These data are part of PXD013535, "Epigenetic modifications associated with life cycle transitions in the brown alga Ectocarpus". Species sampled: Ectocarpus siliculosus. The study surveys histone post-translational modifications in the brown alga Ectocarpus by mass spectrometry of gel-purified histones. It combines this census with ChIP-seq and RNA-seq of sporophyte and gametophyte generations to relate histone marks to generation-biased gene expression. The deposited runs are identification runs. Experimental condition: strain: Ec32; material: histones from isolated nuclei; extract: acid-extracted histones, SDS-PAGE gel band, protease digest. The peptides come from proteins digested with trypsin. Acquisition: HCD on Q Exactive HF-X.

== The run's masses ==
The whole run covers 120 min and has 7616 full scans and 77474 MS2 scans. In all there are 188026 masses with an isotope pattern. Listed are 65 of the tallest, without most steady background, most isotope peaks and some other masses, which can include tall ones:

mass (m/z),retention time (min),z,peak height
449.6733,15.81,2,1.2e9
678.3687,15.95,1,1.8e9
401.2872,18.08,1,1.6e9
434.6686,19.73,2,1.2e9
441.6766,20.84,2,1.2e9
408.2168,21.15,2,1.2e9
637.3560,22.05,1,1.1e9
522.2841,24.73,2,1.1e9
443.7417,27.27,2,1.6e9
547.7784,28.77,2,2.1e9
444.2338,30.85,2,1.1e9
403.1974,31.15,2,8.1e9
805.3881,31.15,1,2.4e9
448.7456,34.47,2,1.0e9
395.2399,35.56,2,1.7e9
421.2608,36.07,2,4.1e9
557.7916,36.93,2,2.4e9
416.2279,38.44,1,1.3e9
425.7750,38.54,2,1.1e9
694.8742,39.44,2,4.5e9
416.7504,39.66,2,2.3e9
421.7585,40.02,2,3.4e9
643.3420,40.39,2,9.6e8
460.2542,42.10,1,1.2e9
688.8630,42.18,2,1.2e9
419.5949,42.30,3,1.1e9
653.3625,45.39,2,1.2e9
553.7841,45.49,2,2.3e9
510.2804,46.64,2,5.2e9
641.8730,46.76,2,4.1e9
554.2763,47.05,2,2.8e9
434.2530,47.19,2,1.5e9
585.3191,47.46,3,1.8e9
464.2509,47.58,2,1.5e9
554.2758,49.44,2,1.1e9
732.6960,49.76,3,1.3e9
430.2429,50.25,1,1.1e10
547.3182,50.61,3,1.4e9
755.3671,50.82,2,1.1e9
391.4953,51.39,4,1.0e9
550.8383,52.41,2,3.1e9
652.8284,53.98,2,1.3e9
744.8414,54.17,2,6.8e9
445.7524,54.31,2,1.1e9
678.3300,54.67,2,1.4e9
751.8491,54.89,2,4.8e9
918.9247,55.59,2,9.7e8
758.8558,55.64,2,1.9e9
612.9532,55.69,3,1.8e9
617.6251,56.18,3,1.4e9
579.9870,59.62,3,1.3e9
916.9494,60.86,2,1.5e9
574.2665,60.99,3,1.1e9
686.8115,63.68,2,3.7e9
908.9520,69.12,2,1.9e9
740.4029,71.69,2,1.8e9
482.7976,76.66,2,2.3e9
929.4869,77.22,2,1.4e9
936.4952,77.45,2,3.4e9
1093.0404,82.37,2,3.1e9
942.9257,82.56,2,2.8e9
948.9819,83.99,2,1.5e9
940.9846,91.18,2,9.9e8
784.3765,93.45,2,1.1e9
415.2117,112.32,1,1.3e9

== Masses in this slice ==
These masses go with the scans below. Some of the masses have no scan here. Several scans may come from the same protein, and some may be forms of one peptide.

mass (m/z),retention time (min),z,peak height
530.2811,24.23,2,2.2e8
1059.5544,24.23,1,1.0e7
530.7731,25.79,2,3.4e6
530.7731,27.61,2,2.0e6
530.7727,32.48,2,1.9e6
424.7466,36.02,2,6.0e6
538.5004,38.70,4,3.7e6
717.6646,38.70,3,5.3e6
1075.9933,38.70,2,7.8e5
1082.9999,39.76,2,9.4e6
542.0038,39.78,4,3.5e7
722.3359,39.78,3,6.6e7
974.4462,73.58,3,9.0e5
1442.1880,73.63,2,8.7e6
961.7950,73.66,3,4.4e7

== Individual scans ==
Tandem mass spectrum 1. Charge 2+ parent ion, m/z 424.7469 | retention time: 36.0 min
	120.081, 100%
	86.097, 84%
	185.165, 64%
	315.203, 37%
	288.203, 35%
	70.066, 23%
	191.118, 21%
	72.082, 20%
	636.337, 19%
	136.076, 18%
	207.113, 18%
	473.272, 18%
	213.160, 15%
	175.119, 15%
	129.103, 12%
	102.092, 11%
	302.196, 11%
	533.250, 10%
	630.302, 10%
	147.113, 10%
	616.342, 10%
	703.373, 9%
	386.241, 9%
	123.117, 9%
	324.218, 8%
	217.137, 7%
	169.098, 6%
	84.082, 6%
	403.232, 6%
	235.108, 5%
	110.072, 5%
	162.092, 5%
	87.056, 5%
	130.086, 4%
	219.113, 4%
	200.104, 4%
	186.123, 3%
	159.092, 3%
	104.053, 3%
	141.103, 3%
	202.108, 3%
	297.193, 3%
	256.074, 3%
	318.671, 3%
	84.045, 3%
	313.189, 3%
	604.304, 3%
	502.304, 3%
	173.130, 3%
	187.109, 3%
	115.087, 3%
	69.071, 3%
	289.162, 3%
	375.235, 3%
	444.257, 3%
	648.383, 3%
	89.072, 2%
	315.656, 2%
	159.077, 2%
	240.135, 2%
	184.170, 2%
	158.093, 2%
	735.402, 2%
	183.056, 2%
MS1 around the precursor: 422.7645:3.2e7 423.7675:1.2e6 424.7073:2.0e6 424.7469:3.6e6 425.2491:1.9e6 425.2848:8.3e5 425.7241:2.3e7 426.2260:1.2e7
Peak labels:
m/z 70.066: immonium P
m/z 72.082: immonium V
m/z 84.082: immonium K-NH3
m/z 86.097: immonium L/I
m/z 129.103: y1-H2O
m/z 130.086: y1-NH3
m/z 136.076: immonium Y
m/z 147.113: y1
m/z 185.165: a2
m/z 213.160: b2
m/z 318.671: y6²⁺
m/z 473.272: b4
m/z 636.337: y6
First choice: VLYPASAK
P(correct): 0.75
Close rivals: other (0.25)
Source protein: Uroporphyrinogen-III synthase (UROS, D8LS41), if the peptide is right

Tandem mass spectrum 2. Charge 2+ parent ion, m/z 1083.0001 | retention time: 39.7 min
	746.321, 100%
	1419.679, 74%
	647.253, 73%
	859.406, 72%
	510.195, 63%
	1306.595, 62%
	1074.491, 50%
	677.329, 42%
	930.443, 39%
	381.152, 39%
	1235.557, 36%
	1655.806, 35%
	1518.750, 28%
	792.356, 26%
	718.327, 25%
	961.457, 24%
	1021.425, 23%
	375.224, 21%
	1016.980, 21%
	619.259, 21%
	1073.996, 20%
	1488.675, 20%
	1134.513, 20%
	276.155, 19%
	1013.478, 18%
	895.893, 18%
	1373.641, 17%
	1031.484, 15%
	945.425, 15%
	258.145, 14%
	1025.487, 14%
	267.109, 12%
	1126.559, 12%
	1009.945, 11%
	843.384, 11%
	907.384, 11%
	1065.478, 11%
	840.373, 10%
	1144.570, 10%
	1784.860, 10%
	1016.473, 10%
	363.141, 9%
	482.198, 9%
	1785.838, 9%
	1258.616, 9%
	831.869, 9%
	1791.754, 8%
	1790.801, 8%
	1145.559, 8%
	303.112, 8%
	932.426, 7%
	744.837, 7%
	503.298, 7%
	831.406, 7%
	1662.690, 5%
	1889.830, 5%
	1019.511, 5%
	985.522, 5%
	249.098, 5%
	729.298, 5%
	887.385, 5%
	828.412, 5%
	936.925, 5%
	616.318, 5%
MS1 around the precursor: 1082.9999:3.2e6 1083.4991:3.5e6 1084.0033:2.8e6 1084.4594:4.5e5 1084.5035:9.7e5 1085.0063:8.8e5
Peak labels:
m/z 249.098: HE-H2O internal
m/z 258.145: y2-H2O
m/z 267.109: HE internal
m/z 276.155: y2
m/z 303.112: C[Propionamide]Q internal
m/z 363.141: b3-H2O
m/z 375.224: y3
m/z 381.152: b3
m/z 482.198: a4
m/z 510.195: b4
m/z 619.259: a5
m/z 647.253: b5
m/z 677.329: y5
m/z 718.327: a6
m/z 729.298: b6-NH3
m/z 744.837: b13²⁺
m/z 746.321: b6
m/z 792.356: y6
m/z 828.412: y14²⁺
m/z 831.406: a7
m/z 831.869: b14²⁺
m/z 859.406: b7
m/z 887.385: b15-NH3²⁺
m/z 895.893: b15²⁺
m/z 907.384: y7
m/z 930.443: b8
m/z 945.425: b16²⁺
m/z 961.457: y16²⁺
m/z 1009.945: b17²⁺
m/z 1013.478: b9-H2O
m/z 1016.473: y17-H2O²⁺
m/z 1016.980: y17-NH3²⁺
m/z 1021.425: y8
m/z 1025.487: y17²⁺
m/z 1031.484: b9
m/z 1073.996: parent-H2O²⁺
m/z 1074.491: parent-NH3²⁺
m/z 1126.559: b10-H2O
m/z 1134.513: y9
m/z 1144.570: b10
m/z 1235.557: y10
m/z 1258.616: b11
m/z 1306.595: y11
m/z 1373.641: b12
m/z 1419.679: y12
m/z 1488.675: b13
m/z 1518.750: y13
m/z 1655.806: y14
m/z 1784.860: y15
m/z 1889.830: b16
First choice: DQHEHVIATLNDDC[Propionamide]QVEK
P(correct): 0.90
Close rivals: none
Source protein: Uncharacterized protein (Esi_0317_0029, D7FWX7)

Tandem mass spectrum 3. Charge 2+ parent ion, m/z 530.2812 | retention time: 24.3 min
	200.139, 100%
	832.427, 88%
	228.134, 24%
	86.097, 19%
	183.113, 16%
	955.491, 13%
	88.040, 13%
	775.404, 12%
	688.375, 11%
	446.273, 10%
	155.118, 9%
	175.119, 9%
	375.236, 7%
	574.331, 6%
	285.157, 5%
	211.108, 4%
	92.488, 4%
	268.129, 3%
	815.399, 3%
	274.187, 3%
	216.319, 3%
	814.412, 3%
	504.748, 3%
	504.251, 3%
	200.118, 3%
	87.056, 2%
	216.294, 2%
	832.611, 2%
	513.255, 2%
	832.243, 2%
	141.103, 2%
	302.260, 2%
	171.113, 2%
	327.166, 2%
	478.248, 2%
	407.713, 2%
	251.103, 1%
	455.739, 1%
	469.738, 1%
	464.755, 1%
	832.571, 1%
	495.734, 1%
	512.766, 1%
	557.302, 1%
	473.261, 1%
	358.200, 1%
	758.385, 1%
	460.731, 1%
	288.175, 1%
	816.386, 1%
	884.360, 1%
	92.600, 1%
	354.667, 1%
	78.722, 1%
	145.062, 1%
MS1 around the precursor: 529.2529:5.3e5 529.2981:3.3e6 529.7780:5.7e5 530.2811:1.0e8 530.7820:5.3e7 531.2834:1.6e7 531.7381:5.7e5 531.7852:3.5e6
Peak labels:
m/z 86.097: immonium L/I
m/z 87.056: a1
m/z 145.062: GS internal
m/z 171.113: LG internal
m/z 175.119: y1
m/z 200.139: a2
m/z 211.108: b2-NH3
m/z 228.134: b2
m/z 268.129: b3-NH3
m/z 274.187: y2
m/z 285.157: b3
m/z 375.236: y3
m/z 407.713: y8-H2O²⁺
m/z 446.273: y4
m/z 473.261: y9²⁺
m/z 557.302: y5-NH3
m/z 574.331: y5
m/z 688.375: y6
m/z 758.385: y7-NH3
m/z 775.404: y7
m/z 814.412: y8-H2O
m/z 815.399: y8-NH3
m/z 832.427: y8
First choice: NLGSNQATVR
P(correct): 0.99
Close rivals: none
Source protein: Uncharacterized protein (Esi_0317_0029, D7FWX7)

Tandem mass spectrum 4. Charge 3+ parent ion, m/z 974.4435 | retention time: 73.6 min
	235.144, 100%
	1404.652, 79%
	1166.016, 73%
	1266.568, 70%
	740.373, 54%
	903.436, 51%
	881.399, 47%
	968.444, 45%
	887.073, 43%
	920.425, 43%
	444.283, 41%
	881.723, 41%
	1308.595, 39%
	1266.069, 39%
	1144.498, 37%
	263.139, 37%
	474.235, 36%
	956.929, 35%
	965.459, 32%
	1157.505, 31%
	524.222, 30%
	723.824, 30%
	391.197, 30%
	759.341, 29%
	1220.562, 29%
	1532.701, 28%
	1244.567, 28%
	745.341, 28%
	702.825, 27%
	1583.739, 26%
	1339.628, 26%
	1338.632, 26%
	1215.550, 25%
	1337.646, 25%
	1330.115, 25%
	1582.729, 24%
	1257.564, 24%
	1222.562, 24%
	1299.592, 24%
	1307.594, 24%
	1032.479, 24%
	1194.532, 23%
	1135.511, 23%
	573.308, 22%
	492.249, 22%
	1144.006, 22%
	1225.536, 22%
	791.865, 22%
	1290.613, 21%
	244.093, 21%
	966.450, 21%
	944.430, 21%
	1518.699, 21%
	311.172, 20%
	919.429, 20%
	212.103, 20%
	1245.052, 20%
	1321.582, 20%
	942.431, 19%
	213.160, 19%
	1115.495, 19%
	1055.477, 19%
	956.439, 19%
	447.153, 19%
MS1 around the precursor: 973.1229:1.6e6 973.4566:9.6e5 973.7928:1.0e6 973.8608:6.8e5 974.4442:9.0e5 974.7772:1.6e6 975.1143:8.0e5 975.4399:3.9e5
Peak labels:
m/z 235.144: a2
m/z 263.139: b2
m/z 391.197: b3
m/z 474.235: b4-H2O
m/z 492.249: b4
m/z 573.308: b5-H2O
m/z 702.825: y12²⁺
m/z 740.373: y6
m/z 887.073: y25³⁺
m/z 903.436: y7
m/z 968.444: parent-H2O³⁺
m/z 1032.479: y8
m/z 1115.495: y21²⁺
m/z 1157.505: y22-NH3²⁺
m/z 1166.016: y22²⁺
m/z 1215.550: y23²⁺
m/z 1220.562: y10
m/z 1257.564: y24-NH3²⁺
m/z 1266.069: y24²⁺
m/z 1266.568: y24²⁺ isotope
m/z 1307.594: y11
m/z 1321.582: y25-NH3²⁺
m/z 1330.115: y25²⁺
m/z 1404.652: y12
m/z 1532.701: y14
First choice: YVQTVTTTDGVSVGAPSSTEYPFSYAR + a calcium ion in place of two protons (+37.947 Da) (site open)
P(correct): 0.40
Close rivals: other (0.60)
Source protein: Uncharacterized protein (Esi_0317_0029, D7FWX7), if the peptide is right

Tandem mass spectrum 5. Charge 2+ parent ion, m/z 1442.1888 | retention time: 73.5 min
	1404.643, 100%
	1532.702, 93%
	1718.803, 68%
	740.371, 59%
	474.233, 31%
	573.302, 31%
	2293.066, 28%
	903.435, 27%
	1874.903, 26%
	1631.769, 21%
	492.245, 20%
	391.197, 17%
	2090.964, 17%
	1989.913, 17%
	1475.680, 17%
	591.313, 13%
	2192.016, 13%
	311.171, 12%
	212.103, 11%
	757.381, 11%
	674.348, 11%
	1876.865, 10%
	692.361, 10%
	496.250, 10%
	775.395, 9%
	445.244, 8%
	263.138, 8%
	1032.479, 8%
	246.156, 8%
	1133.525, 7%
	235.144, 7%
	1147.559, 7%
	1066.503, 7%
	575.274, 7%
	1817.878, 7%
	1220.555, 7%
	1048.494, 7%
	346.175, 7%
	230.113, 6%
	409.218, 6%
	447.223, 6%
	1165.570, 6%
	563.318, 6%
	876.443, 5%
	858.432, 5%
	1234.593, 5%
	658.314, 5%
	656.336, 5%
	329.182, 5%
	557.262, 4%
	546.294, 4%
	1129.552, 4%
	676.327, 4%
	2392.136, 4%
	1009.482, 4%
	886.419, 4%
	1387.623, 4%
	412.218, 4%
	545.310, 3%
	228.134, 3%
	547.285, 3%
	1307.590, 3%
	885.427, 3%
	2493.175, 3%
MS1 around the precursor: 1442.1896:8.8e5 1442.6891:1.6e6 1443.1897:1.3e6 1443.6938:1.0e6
Peak labels:
m/z 212.103: QT-H2O internal
m/z 228.134: VQ internal
m/z 230.113: QT internal
m/z 235.144: a2
m/z 246.156: y2
m/z 263.138: b2
m/z 311.171: VQT-H2O internal
m/z 329.182: VQT internal
m/z 391.197: b3
m/z 409.218: y3
m/z 474.233: b4-H2O
m/z 492.245: b4
m/z 496.250: y4
m/z 563.318: a5
m/z 573.302: b5-H2O
m/z 591.313: b5
m/z 674.348: b6-H2O
m/z 692.361: b6
m/z 740.371: y6
m/z 775.395: b7-H2O
m/z 876.443: b8-H2O
m/z 885.427: y7-H2O
m/z 903.435: y7
m/z 1009.482: b9
m/z 1032.479: y8
m/z 1048.494: b10-H2O
m/z 1066.503: b10
m/z 1133.525: y9
m/z 1147.559: b11-H2O
m/z 1165.570: b11
m/z 1220.555: y10
m/z 1234.593: b12-H2O
m/z 1307.590: y11
m/z 1387.623: y12-NH3
m/z 1404.643: y12
m/z 1475.680: y13
m/z 1532.702: y14
m/z 1631.769: y15
m/z 1718.803: y16
m/z 1817.878: y17
m/z 1874.903: y18
m/z 1989.913: y19
m/z 2090.964: y20
m/z 2192.016: y21
m/z 2293.066: y22
m/z 2392.136: y23
m/z 2493.175: y24
First choice: YVQTVTTTDGVSVGAPSSTEYPFSYAR
P(correct): 0.99
Close rivals: none
Source protein: Uncharacterized protein (Esi_0317_0029, D7FWX7)

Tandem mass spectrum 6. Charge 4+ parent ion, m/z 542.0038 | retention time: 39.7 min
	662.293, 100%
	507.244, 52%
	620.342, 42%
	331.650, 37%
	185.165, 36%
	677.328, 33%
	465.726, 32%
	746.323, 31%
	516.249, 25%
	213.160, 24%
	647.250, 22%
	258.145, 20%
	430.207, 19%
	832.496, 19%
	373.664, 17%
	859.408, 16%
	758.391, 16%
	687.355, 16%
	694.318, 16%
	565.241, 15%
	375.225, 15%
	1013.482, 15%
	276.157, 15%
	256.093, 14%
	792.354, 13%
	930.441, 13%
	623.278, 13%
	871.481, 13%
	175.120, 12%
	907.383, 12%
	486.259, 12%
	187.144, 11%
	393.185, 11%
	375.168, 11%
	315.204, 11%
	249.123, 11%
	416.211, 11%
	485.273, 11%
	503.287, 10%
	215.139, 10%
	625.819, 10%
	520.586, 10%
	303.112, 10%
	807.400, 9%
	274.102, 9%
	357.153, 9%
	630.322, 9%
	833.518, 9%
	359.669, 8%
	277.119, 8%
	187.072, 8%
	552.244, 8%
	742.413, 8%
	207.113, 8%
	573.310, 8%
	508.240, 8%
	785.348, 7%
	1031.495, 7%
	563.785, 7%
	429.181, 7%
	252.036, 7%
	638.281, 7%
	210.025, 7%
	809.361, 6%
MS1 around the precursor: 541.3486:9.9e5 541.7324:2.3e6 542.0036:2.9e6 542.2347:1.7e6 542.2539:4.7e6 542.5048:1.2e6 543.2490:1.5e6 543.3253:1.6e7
Same neutral mass as scan 2, in a different charge state and at about the same time. Recurring here: scan 2's b7, b8, b9, y2, y3, y5, y6 and y7.
Peak labels:
m/z 258.145: y2-H2O
m/z 276.157: y2
m/z 373.664: b6²⁺
m/z 375.225: y3
m/z 430.207: b7²⁺
m/z 465.726: b8²⁺
m/z 485.273: y4-H2O
m/z 486.259: y4-NH3
m/z 503.287: y4
m/z 507.244: b9-H2O²⁺
m/z 516.249: b9²⁺
m/z 563.785: b10-H2O²⁺
m/z 647.250: b5
m/z 677.328: y5
m/z 746.323: b6
m/z 792.354: y6
m/z 859.408: b7
m/z 907.383: y7
m/z 930.441: b8
m/z 1013.482: b9-H2O
m/z 1031.495: b9
First choice: DQHEHVIATLNDDC[Propionamide]QVEK
P(correct): 0.90
Close rivals: none
Source protein: Uncharacterized protein (Esi_0317_0029, D7FWX7)

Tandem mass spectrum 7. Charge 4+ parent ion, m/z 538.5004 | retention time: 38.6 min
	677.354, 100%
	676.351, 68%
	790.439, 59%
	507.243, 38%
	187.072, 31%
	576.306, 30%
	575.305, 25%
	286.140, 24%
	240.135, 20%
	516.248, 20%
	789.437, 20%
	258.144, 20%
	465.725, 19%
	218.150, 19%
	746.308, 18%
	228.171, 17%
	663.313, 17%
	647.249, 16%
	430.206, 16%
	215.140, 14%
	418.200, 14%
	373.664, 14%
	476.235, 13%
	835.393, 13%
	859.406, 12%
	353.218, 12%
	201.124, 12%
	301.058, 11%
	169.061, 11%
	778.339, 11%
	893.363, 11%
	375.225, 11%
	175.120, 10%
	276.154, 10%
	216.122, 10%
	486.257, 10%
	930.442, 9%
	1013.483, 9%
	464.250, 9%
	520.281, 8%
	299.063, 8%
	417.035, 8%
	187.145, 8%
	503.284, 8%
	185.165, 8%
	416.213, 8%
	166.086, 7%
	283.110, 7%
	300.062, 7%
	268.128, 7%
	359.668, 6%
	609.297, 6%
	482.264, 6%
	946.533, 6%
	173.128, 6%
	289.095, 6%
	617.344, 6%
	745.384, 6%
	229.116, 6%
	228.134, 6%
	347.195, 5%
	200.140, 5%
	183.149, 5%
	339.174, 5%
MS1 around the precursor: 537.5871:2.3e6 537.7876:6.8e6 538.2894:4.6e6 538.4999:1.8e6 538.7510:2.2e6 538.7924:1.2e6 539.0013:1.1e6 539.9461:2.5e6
Compared with scan 2, this peptide measures about 14.01 Da lighter. Recurring here: scan 2's b5, b7, b8, y2 and y3. Moved by the same mass: that scan's y5 to 663.313, y6 to 778.339, y7 to 893.363.
Peak labels:
m/z 258.144: y2-H2O
m/z 276.154: y2
m/z 373.664: b6²⁺
m/z 375.225: y3
m/z 430.206: b7²⁺
m/z 465.725: b8²⁺
m/z 486.257: y4-NH3
m/z 503.284: y4
m/z 507.243: b9-H2O²⁺
m/z 516.248: b9²⁺
m/z 647.249: b5
m/z 663.313: y5
m/z 778.339: y6
m/z 859.406: b7
m/z 893.363: y7
m/z 930.442: b8
m/z 1013.483: b9-H2O
First choice: DQHEHVIATLNDDC[Carbamidomethyl]QVEK
P(correct): 0.99
Close rivals: none
Source protein: Uncharacterized protein (Esi_0317_0029, D7FWX7)

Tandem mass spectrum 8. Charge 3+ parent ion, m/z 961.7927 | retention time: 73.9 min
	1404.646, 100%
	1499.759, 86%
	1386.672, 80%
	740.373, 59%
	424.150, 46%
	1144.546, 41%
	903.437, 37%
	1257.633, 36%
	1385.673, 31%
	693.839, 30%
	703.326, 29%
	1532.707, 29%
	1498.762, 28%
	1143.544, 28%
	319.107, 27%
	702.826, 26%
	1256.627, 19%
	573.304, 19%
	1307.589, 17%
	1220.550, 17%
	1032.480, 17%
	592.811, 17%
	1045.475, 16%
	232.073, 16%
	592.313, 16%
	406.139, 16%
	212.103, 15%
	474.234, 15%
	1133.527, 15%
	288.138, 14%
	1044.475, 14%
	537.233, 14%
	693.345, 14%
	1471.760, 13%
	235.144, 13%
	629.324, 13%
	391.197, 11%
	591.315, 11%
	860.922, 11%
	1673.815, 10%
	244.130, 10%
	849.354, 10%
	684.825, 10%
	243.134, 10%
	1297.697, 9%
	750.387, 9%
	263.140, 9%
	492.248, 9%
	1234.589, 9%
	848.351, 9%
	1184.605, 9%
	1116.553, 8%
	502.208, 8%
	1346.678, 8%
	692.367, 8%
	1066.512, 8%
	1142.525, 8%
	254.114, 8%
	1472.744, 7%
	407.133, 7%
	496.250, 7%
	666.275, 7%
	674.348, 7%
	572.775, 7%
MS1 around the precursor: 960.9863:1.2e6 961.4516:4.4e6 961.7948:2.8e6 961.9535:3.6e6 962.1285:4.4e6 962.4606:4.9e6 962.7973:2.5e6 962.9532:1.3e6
Same neutral mass as scan 5, at another charge and at about the same time. Shared peaks include scan 5's y6, y7, y8, y9, y10, y11, y12 and y14.
Peak labels:
m/z 235.144: a2
m/z 244.130: GVS internal
m/z 263.140: b2
m/z 391.197: b3
m/z 474.234: b4-H2O
m/z 492.248: b4
m/z 496.250: y4
m/z 537.233: EYPF internal
m/z 573.304: b5-H2O
m/z 591.315: b5
m/z 674.348: b6-H2O
m/z 692.367: b6
m/z 702.826: y12²⁺
m/z 703.326: y12²⁺ isotope
m/z 740.373: y6
m/z 903.437: y7
m/z 1032.480: y8
m/z 1066.512: b10
m/z 1133.527: y9
m/z 1220.550: y10
m/z 1234.589: b12-H2O
m/z 1307.589: y11
m/z 1404.646: y12
m/z 1532.707: y14
First choice: YVQTVTTTDGVSVGAPSSTEYPFSYAR
P(correct): 0.99
Close rivals: none
Source protein: Uncharacterized protein (Esi_0317_0029, D7FWX7)

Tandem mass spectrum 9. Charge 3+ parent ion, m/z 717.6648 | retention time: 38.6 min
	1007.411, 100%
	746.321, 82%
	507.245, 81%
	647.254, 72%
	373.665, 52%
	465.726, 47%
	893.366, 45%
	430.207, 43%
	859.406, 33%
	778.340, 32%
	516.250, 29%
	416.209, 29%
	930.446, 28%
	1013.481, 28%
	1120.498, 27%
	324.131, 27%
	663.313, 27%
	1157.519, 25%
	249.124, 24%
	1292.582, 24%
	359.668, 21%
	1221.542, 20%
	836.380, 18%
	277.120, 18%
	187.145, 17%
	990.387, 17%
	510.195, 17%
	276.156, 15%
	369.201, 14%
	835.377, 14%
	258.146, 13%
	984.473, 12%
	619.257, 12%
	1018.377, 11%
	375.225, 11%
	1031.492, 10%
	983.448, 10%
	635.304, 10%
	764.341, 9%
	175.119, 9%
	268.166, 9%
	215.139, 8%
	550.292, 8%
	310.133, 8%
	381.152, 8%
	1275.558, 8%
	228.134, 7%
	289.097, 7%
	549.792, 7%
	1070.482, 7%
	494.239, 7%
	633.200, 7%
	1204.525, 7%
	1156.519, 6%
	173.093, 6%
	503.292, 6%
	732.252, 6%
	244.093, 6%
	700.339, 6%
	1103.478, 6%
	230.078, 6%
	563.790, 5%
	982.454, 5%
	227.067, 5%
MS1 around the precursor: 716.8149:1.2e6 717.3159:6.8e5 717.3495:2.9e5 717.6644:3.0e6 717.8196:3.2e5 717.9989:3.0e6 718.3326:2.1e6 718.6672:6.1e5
Same neutral mass as scan 7, in a different charge state and at about the same time. Recurring here: scan 7's b8, b8²⁺, b9²⁺, y2, y3, y5, y6 and y7.
Peak labels:
m/z 173.093: AT internal
m/z 187.145: TL-CO internal
m/z 215.139: TL internal
m/z 227.067: b2-NH3
m/z 228.134: LN internal
m/z 230.078: ND internal
m/z 244.093: b2
m/z 258.146: y2-H2O
m/z 276.156: y2
m/z 289.097: C[Carbamidomethyl]Q internal
m/z 324.131: b5²⁺
m/z 373.665: b6²⁺
m/z 375.225: y3
m/z 381.152: b3
m/z 430.207: b7²⁺
m/z 465.726: b8²⁺
m/z 507.245: b9-H2O²⁺
m/z 510.195: b4
m/z 516.250: b9²⁺
m/z 563.790: b10-H2O²⁺
m/z 619.257: a5
m/z 647.254: b5
m/z 663.313: y5
m/z 746.321: b6
m/z 778.340: y6
m/z 859.406: b7
m/z 893.366: y7
m/z 930.446: b8
m/z 990.387: y8-NH3
m/z 1007.411: y8
m/z 1013.481: b9-H2O
m/z 1031.492: b9
m/z 1103.478: y9-NH3
m/z 1120.498: y9
m/z 1204.525: y10-NH3
m/z 1221.542: y10
m/z 1275.558: y11-NH3
m/z 1292.582: y11
First choice: DQHEHVIATLNDDC[Carbamidomethyl]QVEK
P(correct): 0.99
Close rivals: none
Source protein: Uncharacterized protein (Esi_0317_0029, D7FWX7)

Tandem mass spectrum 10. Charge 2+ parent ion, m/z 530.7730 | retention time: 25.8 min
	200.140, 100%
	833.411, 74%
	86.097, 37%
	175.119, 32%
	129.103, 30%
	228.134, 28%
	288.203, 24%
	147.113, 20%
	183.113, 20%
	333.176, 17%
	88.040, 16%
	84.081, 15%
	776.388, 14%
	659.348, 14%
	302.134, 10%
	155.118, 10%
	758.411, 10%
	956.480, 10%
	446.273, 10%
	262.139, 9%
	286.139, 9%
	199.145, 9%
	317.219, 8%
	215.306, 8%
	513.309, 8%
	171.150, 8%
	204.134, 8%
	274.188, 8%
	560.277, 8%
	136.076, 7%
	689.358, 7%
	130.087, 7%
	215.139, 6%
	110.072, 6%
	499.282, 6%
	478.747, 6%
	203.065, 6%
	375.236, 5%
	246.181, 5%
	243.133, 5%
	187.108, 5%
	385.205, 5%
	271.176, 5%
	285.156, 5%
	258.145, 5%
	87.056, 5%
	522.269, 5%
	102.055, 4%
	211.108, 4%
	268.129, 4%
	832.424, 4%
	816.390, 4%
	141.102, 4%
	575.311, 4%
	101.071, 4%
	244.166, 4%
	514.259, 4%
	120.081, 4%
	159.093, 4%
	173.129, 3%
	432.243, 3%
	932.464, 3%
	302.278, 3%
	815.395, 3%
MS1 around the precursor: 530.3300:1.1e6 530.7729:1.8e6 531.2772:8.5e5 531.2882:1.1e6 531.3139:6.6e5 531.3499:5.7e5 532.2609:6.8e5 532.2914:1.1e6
Compared with scan 3, the neutral mass is about 0.98 Da heavier. The peaks in common include scan 3's b2, b3, y1, y2, y3 and y4. Moved by the same mass: scan 3's y5 to 575.311, y6 to 689.358, y7 to 776.388, y8 to 833.411.
Peak labels:
m/z 86.097: immonium L/I
m/z 87.056: a1
m/z 175.119: y1
m/z 200.140: a2
m/z 211.108: b2-NH3
m/z 228.134: b2
m/z 258.145: LGS internal
m/z 268.129: b3-NH3
m/z 274.188: y2
m/z 285.156: b3
m/z 302.134: Q[Deamidated]AT internal
m/z 375.236: y3
m/z 446.273: y4
m/z 575.311: y5
m/z 689.358: y6
m/z 776.388: y7
m/z 815.395: y8-H2O
m/z 816.390: y8-NH3
m/z 833.411: y8
First choice: NLGSNQ[Deamidated]ATVR
P(correct): 0.85
Close rivals: NLGSN[Deamidated]QATVR (0.15)
Source protein: Uncharacterized protein (Esi_0317_0029, D7FWX7)

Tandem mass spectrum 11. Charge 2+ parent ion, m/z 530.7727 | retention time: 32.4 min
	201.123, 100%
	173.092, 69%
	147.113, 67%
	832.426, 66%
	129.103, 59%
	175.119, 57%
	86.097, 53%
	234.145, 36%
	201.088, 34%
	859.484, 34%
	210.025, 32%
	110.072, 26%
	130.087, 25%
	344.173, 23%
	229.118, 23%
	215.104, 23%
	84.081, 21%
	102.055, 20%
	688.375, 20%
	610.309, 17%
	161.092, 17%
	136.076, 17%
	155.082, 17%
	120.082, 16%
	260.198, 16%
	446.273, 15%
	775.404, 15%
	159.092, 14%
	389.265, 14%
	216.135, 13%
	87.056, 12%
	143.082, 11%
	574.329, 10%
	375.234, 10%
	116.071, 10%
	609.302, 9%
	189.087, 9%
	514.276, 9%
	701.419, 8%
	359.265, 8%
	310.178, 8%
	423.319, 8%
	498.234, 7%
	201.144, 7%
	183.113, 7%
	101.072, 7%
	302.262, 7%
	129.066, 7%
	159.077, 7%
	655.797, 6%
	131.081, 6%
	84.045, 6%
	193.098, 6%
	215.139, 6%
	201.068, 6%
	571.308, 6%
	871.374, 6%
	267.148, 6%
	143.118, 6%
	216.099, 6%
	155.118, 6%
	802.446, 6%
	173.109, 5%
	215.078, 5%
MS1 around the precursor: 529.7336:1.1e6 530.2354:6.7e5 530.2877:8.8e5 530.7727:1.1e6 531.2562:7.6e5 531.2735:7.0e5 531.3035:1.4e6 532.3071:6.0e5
The same precursor as scan 10, but 7 min later. A modification may sit on another residue here, which would move the fragments between the two sites. Shared peaks include scan 10's y1, y3 and y4.
Peak labels:
m/z 84.045: immonium Q-NH3
m/z 86.097: immonium L/I
m/z 87.056: immonium N
m/z 101.072: immonium Q
m/z 175.119: y1
m/z 201.123: a2
m/z 229.118: b2
m/z 375.234: y3
m/z 446.273: y4
m/z 574.329: y5
m/z 688.375: y6
m/z 775.404: y7
m/z 832.426: y8
First choice: N[Deamidated]LGSNQATVR
P(correct): 0.98
Close rivals: none
Source protein: Uncharacterized protein (Esi_0317_0029, D7FWX7)

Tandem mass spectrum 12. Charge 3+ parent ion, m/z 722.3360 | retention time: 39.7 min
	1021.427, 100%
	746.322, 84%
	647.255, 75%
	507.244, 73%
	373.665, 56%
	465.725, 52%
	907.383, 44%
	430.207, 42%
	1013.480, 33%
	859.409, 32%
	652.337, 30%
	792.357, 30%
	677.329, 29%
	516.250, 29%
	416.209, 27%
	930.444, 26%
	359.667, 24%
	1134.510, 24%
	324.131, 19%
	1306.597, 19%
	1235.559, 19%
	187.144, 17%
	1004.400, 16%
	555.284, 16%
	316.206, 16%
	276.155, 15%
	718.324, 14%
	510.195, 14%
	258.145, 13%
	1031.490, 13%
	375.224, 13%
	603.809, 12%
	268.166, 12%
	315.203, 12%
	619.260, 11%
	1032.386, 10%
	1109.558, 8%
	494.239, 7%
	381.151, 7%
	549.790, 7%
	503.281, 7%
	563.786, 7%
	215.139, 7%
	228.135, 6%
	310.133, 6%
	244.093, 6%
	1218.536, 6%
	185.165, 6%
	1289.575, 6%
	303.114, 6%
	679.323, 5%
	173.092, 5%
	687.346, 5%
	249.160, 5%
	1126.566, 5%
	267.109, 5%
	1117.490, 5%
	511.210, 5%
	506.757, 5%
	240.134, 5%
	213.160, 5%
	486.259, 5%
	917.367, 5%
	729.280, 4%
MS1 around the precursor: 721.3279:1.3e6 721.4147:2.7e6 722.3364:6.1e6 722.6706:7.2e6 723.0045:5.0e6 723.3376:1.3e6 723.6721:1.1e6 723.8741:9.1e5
The same neutral mass as scan 6, in a different charge state and at about the same time. The peaks in common include that scan's b9, b9²⁺, y2, y3, y4, y5, y6 and y7.
Peak labels:
m/z 173.092: AT internal
m/z 185.165: VI-CO internal
m/z 187.144: TL-CO internal
m/z 213.160: VI internal
m/z 215.139: TL internal
m/z 228.135: LN internal
m/z 244.093: b2
m/z 258.145: y2-H2O
m/z 267.109: HE internal
m/z 276.155: y2
m/z 303.114: C[Propionamide]Q internal
m/z 324.131: b5²⁺
m/z 373.665: b6²⁺
m/z 375.224: y3
m/z 381.151: b3
m/z 430.207: b7²⁺
m/z 465.725: b8²⁺
m/z 486.259: y4-NH3
m/z 503.281: y4
m/z 507.244: b9-H2O²⁺
m/z 510.195: b4
m/z 516.250: b9²⁺
m/z 563.786: b10-H2O²⁺
m/z 619.260: a5
m/z 647.255: b5
m/z 677.329: y5
m/z 718.324: a6
m/z 746.322: b6
m/z 792.357: y6
m/z 859.409: b7
m/z 907.383: y7
m/z 930.444: b8
m/z 1004.400: y8-NH3
m/z 1013.480: b9-H2O
m/z 1021.427: y8
m/z 1031.490: b9
m/z 1117.490: y9-NH3
m/z 1126.566: b10-H2O
m/z 1134.510: y9
m/z 1218.536: y10-NH3
m/z 1235.559: y10
m/z 1289.575: y11-NH3
m/z 1306.597: y11
First choice: DQHEHVIATLNDDC[Propionamide]QVEK
P(correct): 0.90
Close rivals: none
Source protein: Uncharacterized protein (Esi_0317_0029, D7FWX7)

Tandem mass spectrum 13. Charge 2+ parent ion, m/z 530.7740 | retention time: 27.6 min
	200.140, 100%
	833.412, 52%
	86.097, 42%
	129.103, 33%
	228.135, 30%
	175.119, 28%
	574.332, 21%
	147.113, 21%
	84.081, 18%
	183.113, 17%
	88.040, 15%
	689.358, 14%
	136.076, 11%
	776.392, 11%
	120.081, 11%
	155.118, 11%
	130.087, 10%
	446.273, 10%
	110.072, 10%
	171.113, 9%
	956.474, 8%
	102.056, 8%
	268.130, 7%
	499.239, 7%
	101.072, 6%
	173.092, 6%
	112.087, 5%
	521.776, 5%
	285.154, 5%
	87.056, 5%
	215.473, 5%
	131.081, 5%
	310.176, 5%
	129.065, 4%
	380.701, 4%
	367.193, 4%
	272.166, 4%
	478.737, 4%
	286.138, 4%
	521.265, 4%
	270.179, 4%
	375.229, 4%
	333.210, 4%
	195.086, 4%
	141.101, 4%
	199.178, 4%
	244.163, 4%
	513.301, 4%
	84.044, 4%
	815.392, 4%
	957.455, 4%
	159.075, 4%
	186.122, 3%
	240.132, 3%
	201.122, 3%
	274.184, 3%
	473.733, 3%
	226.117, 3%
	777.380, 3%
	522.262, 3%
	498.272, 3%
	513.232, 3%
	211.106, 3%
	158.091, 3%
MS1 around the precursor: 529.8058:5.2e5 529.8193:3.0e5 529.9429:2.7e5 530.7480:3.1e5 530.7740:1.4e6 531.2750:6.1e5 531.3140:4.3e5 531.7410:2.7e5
The same precursor as scan 10, but 2 min later. A modification may sit on another residue here, which would move the fragments between the two sites. The peaks in common include scan 10's b2, b3, y1, y2, y4, y6, y7 and y8.
Peak labels:
m/z 84.044: immonium Q-NH3
m/z 86.097: immonium L/I
m/z 87.056: a1
m/z 101.072: immonium Q
m/z 112.087: immonium R-NH3
m/z 158.091: y1-NH3
m/z 171.113: LG internal
m/z 173.092: AT internal
m/z 175.119: y1
m/z 183.113: TV-H2O internal
m/z 200.140: a2
m/z 201.122: TV internal
m/z 211.106: b2-NH3
m/z 228.135: b2
m/z 268.130: b3-NH3
m/z 274.184: y2
m/z 285.154: b3
m/z 446.273: y4
m/z 522.262: parent-NH3²⁺
m/z 574.332: y5
m/z 689.358: y6
m/z 776.392: y7
m/z 833.412: y8
First choice: NLGSN[Deamidated]QATVR
P(correct): 0.98
Close rivals: none
Source protein: Uncharacterized protein (Esi_0317_0029, D7FWX7)

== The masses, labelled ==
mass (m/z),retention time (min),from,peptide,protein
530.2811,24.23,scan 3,NLGSNQATVR,Uncharacterized protein (D7FWX7)
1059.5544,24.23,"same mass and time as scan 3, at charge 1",NLGSNQATVR,Uncharacterized protein (D7FWX7)
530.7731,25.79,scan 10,NLGSNQ[Deamidated]ATVR (site uncertain),Uncharacterized protein (D7FWX7)
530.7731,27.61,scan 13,NLGSN[Deamidated]QATVR,Uncharacterized protein (D7FWX7)
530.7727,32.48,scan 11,N[Deamidated]LGSNQATVR,Uncharacterized protein (D7FWX7)
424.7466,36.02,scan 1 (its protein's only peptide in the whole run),VLYPASAK (uncertain),"UROS, if the peptide is right (rests on one peptide)"
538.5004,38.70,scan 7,DQHEHVIATLNDDC[Carbamidomethyl]QVEK,Uncharacterized protein (D7FWX7)
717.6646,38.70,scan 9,DQHEHVIATLNDDC[Carbamidomethyl]QVEK,Uncharacterized protein (D7FWX7)
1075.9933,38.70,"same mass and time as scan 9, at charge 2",DQHEHVIATLNDDC[Carbamidomethyl]QVEK,Uncharacterized protein (D7FWX7)
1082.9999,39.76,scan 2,DQHEHVIATLNDDC[Propionamide]QVEK,Uncharacterized protein (D7FWX7)
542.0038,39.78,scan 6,DQHEHVIATLNDDC[Propionamide]QVEK,Uncharacterized protein (D7FWX7)
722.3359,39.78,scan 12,DQHEHVIATLNDDC[Propionamide]QVEK,Uncharacterized protein (D7FWX7)
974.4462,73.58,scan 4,"YVQTVTTTDGVSVGAPSSTEYPFSYAR plus a calcium ion in place of two protons (+37.947 Da), site not determined (only a guess)","Uncharacterized protein (D7FWX7), if the peptide is right"
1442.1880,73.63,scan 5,YVQTVTTTDGVSVGAPSSTEYPFSYAR,Uncharacterized protein (D7FWX7)
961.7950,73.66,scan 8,YVQTVTTTDGVSVGAPSSTEYPFSYAR,Uncharacterized protein (D7FWX7)

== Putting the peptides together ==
- Scans 2, 3, 5, 6, 7, 8, 9, 10, 11, 12 and 13: 3 peptides of Uncharacterized protein (Esi_0317_0029, D7FWX7). These scans cover residues 208-262 of its 308 residues. Scan 4 may belong here too.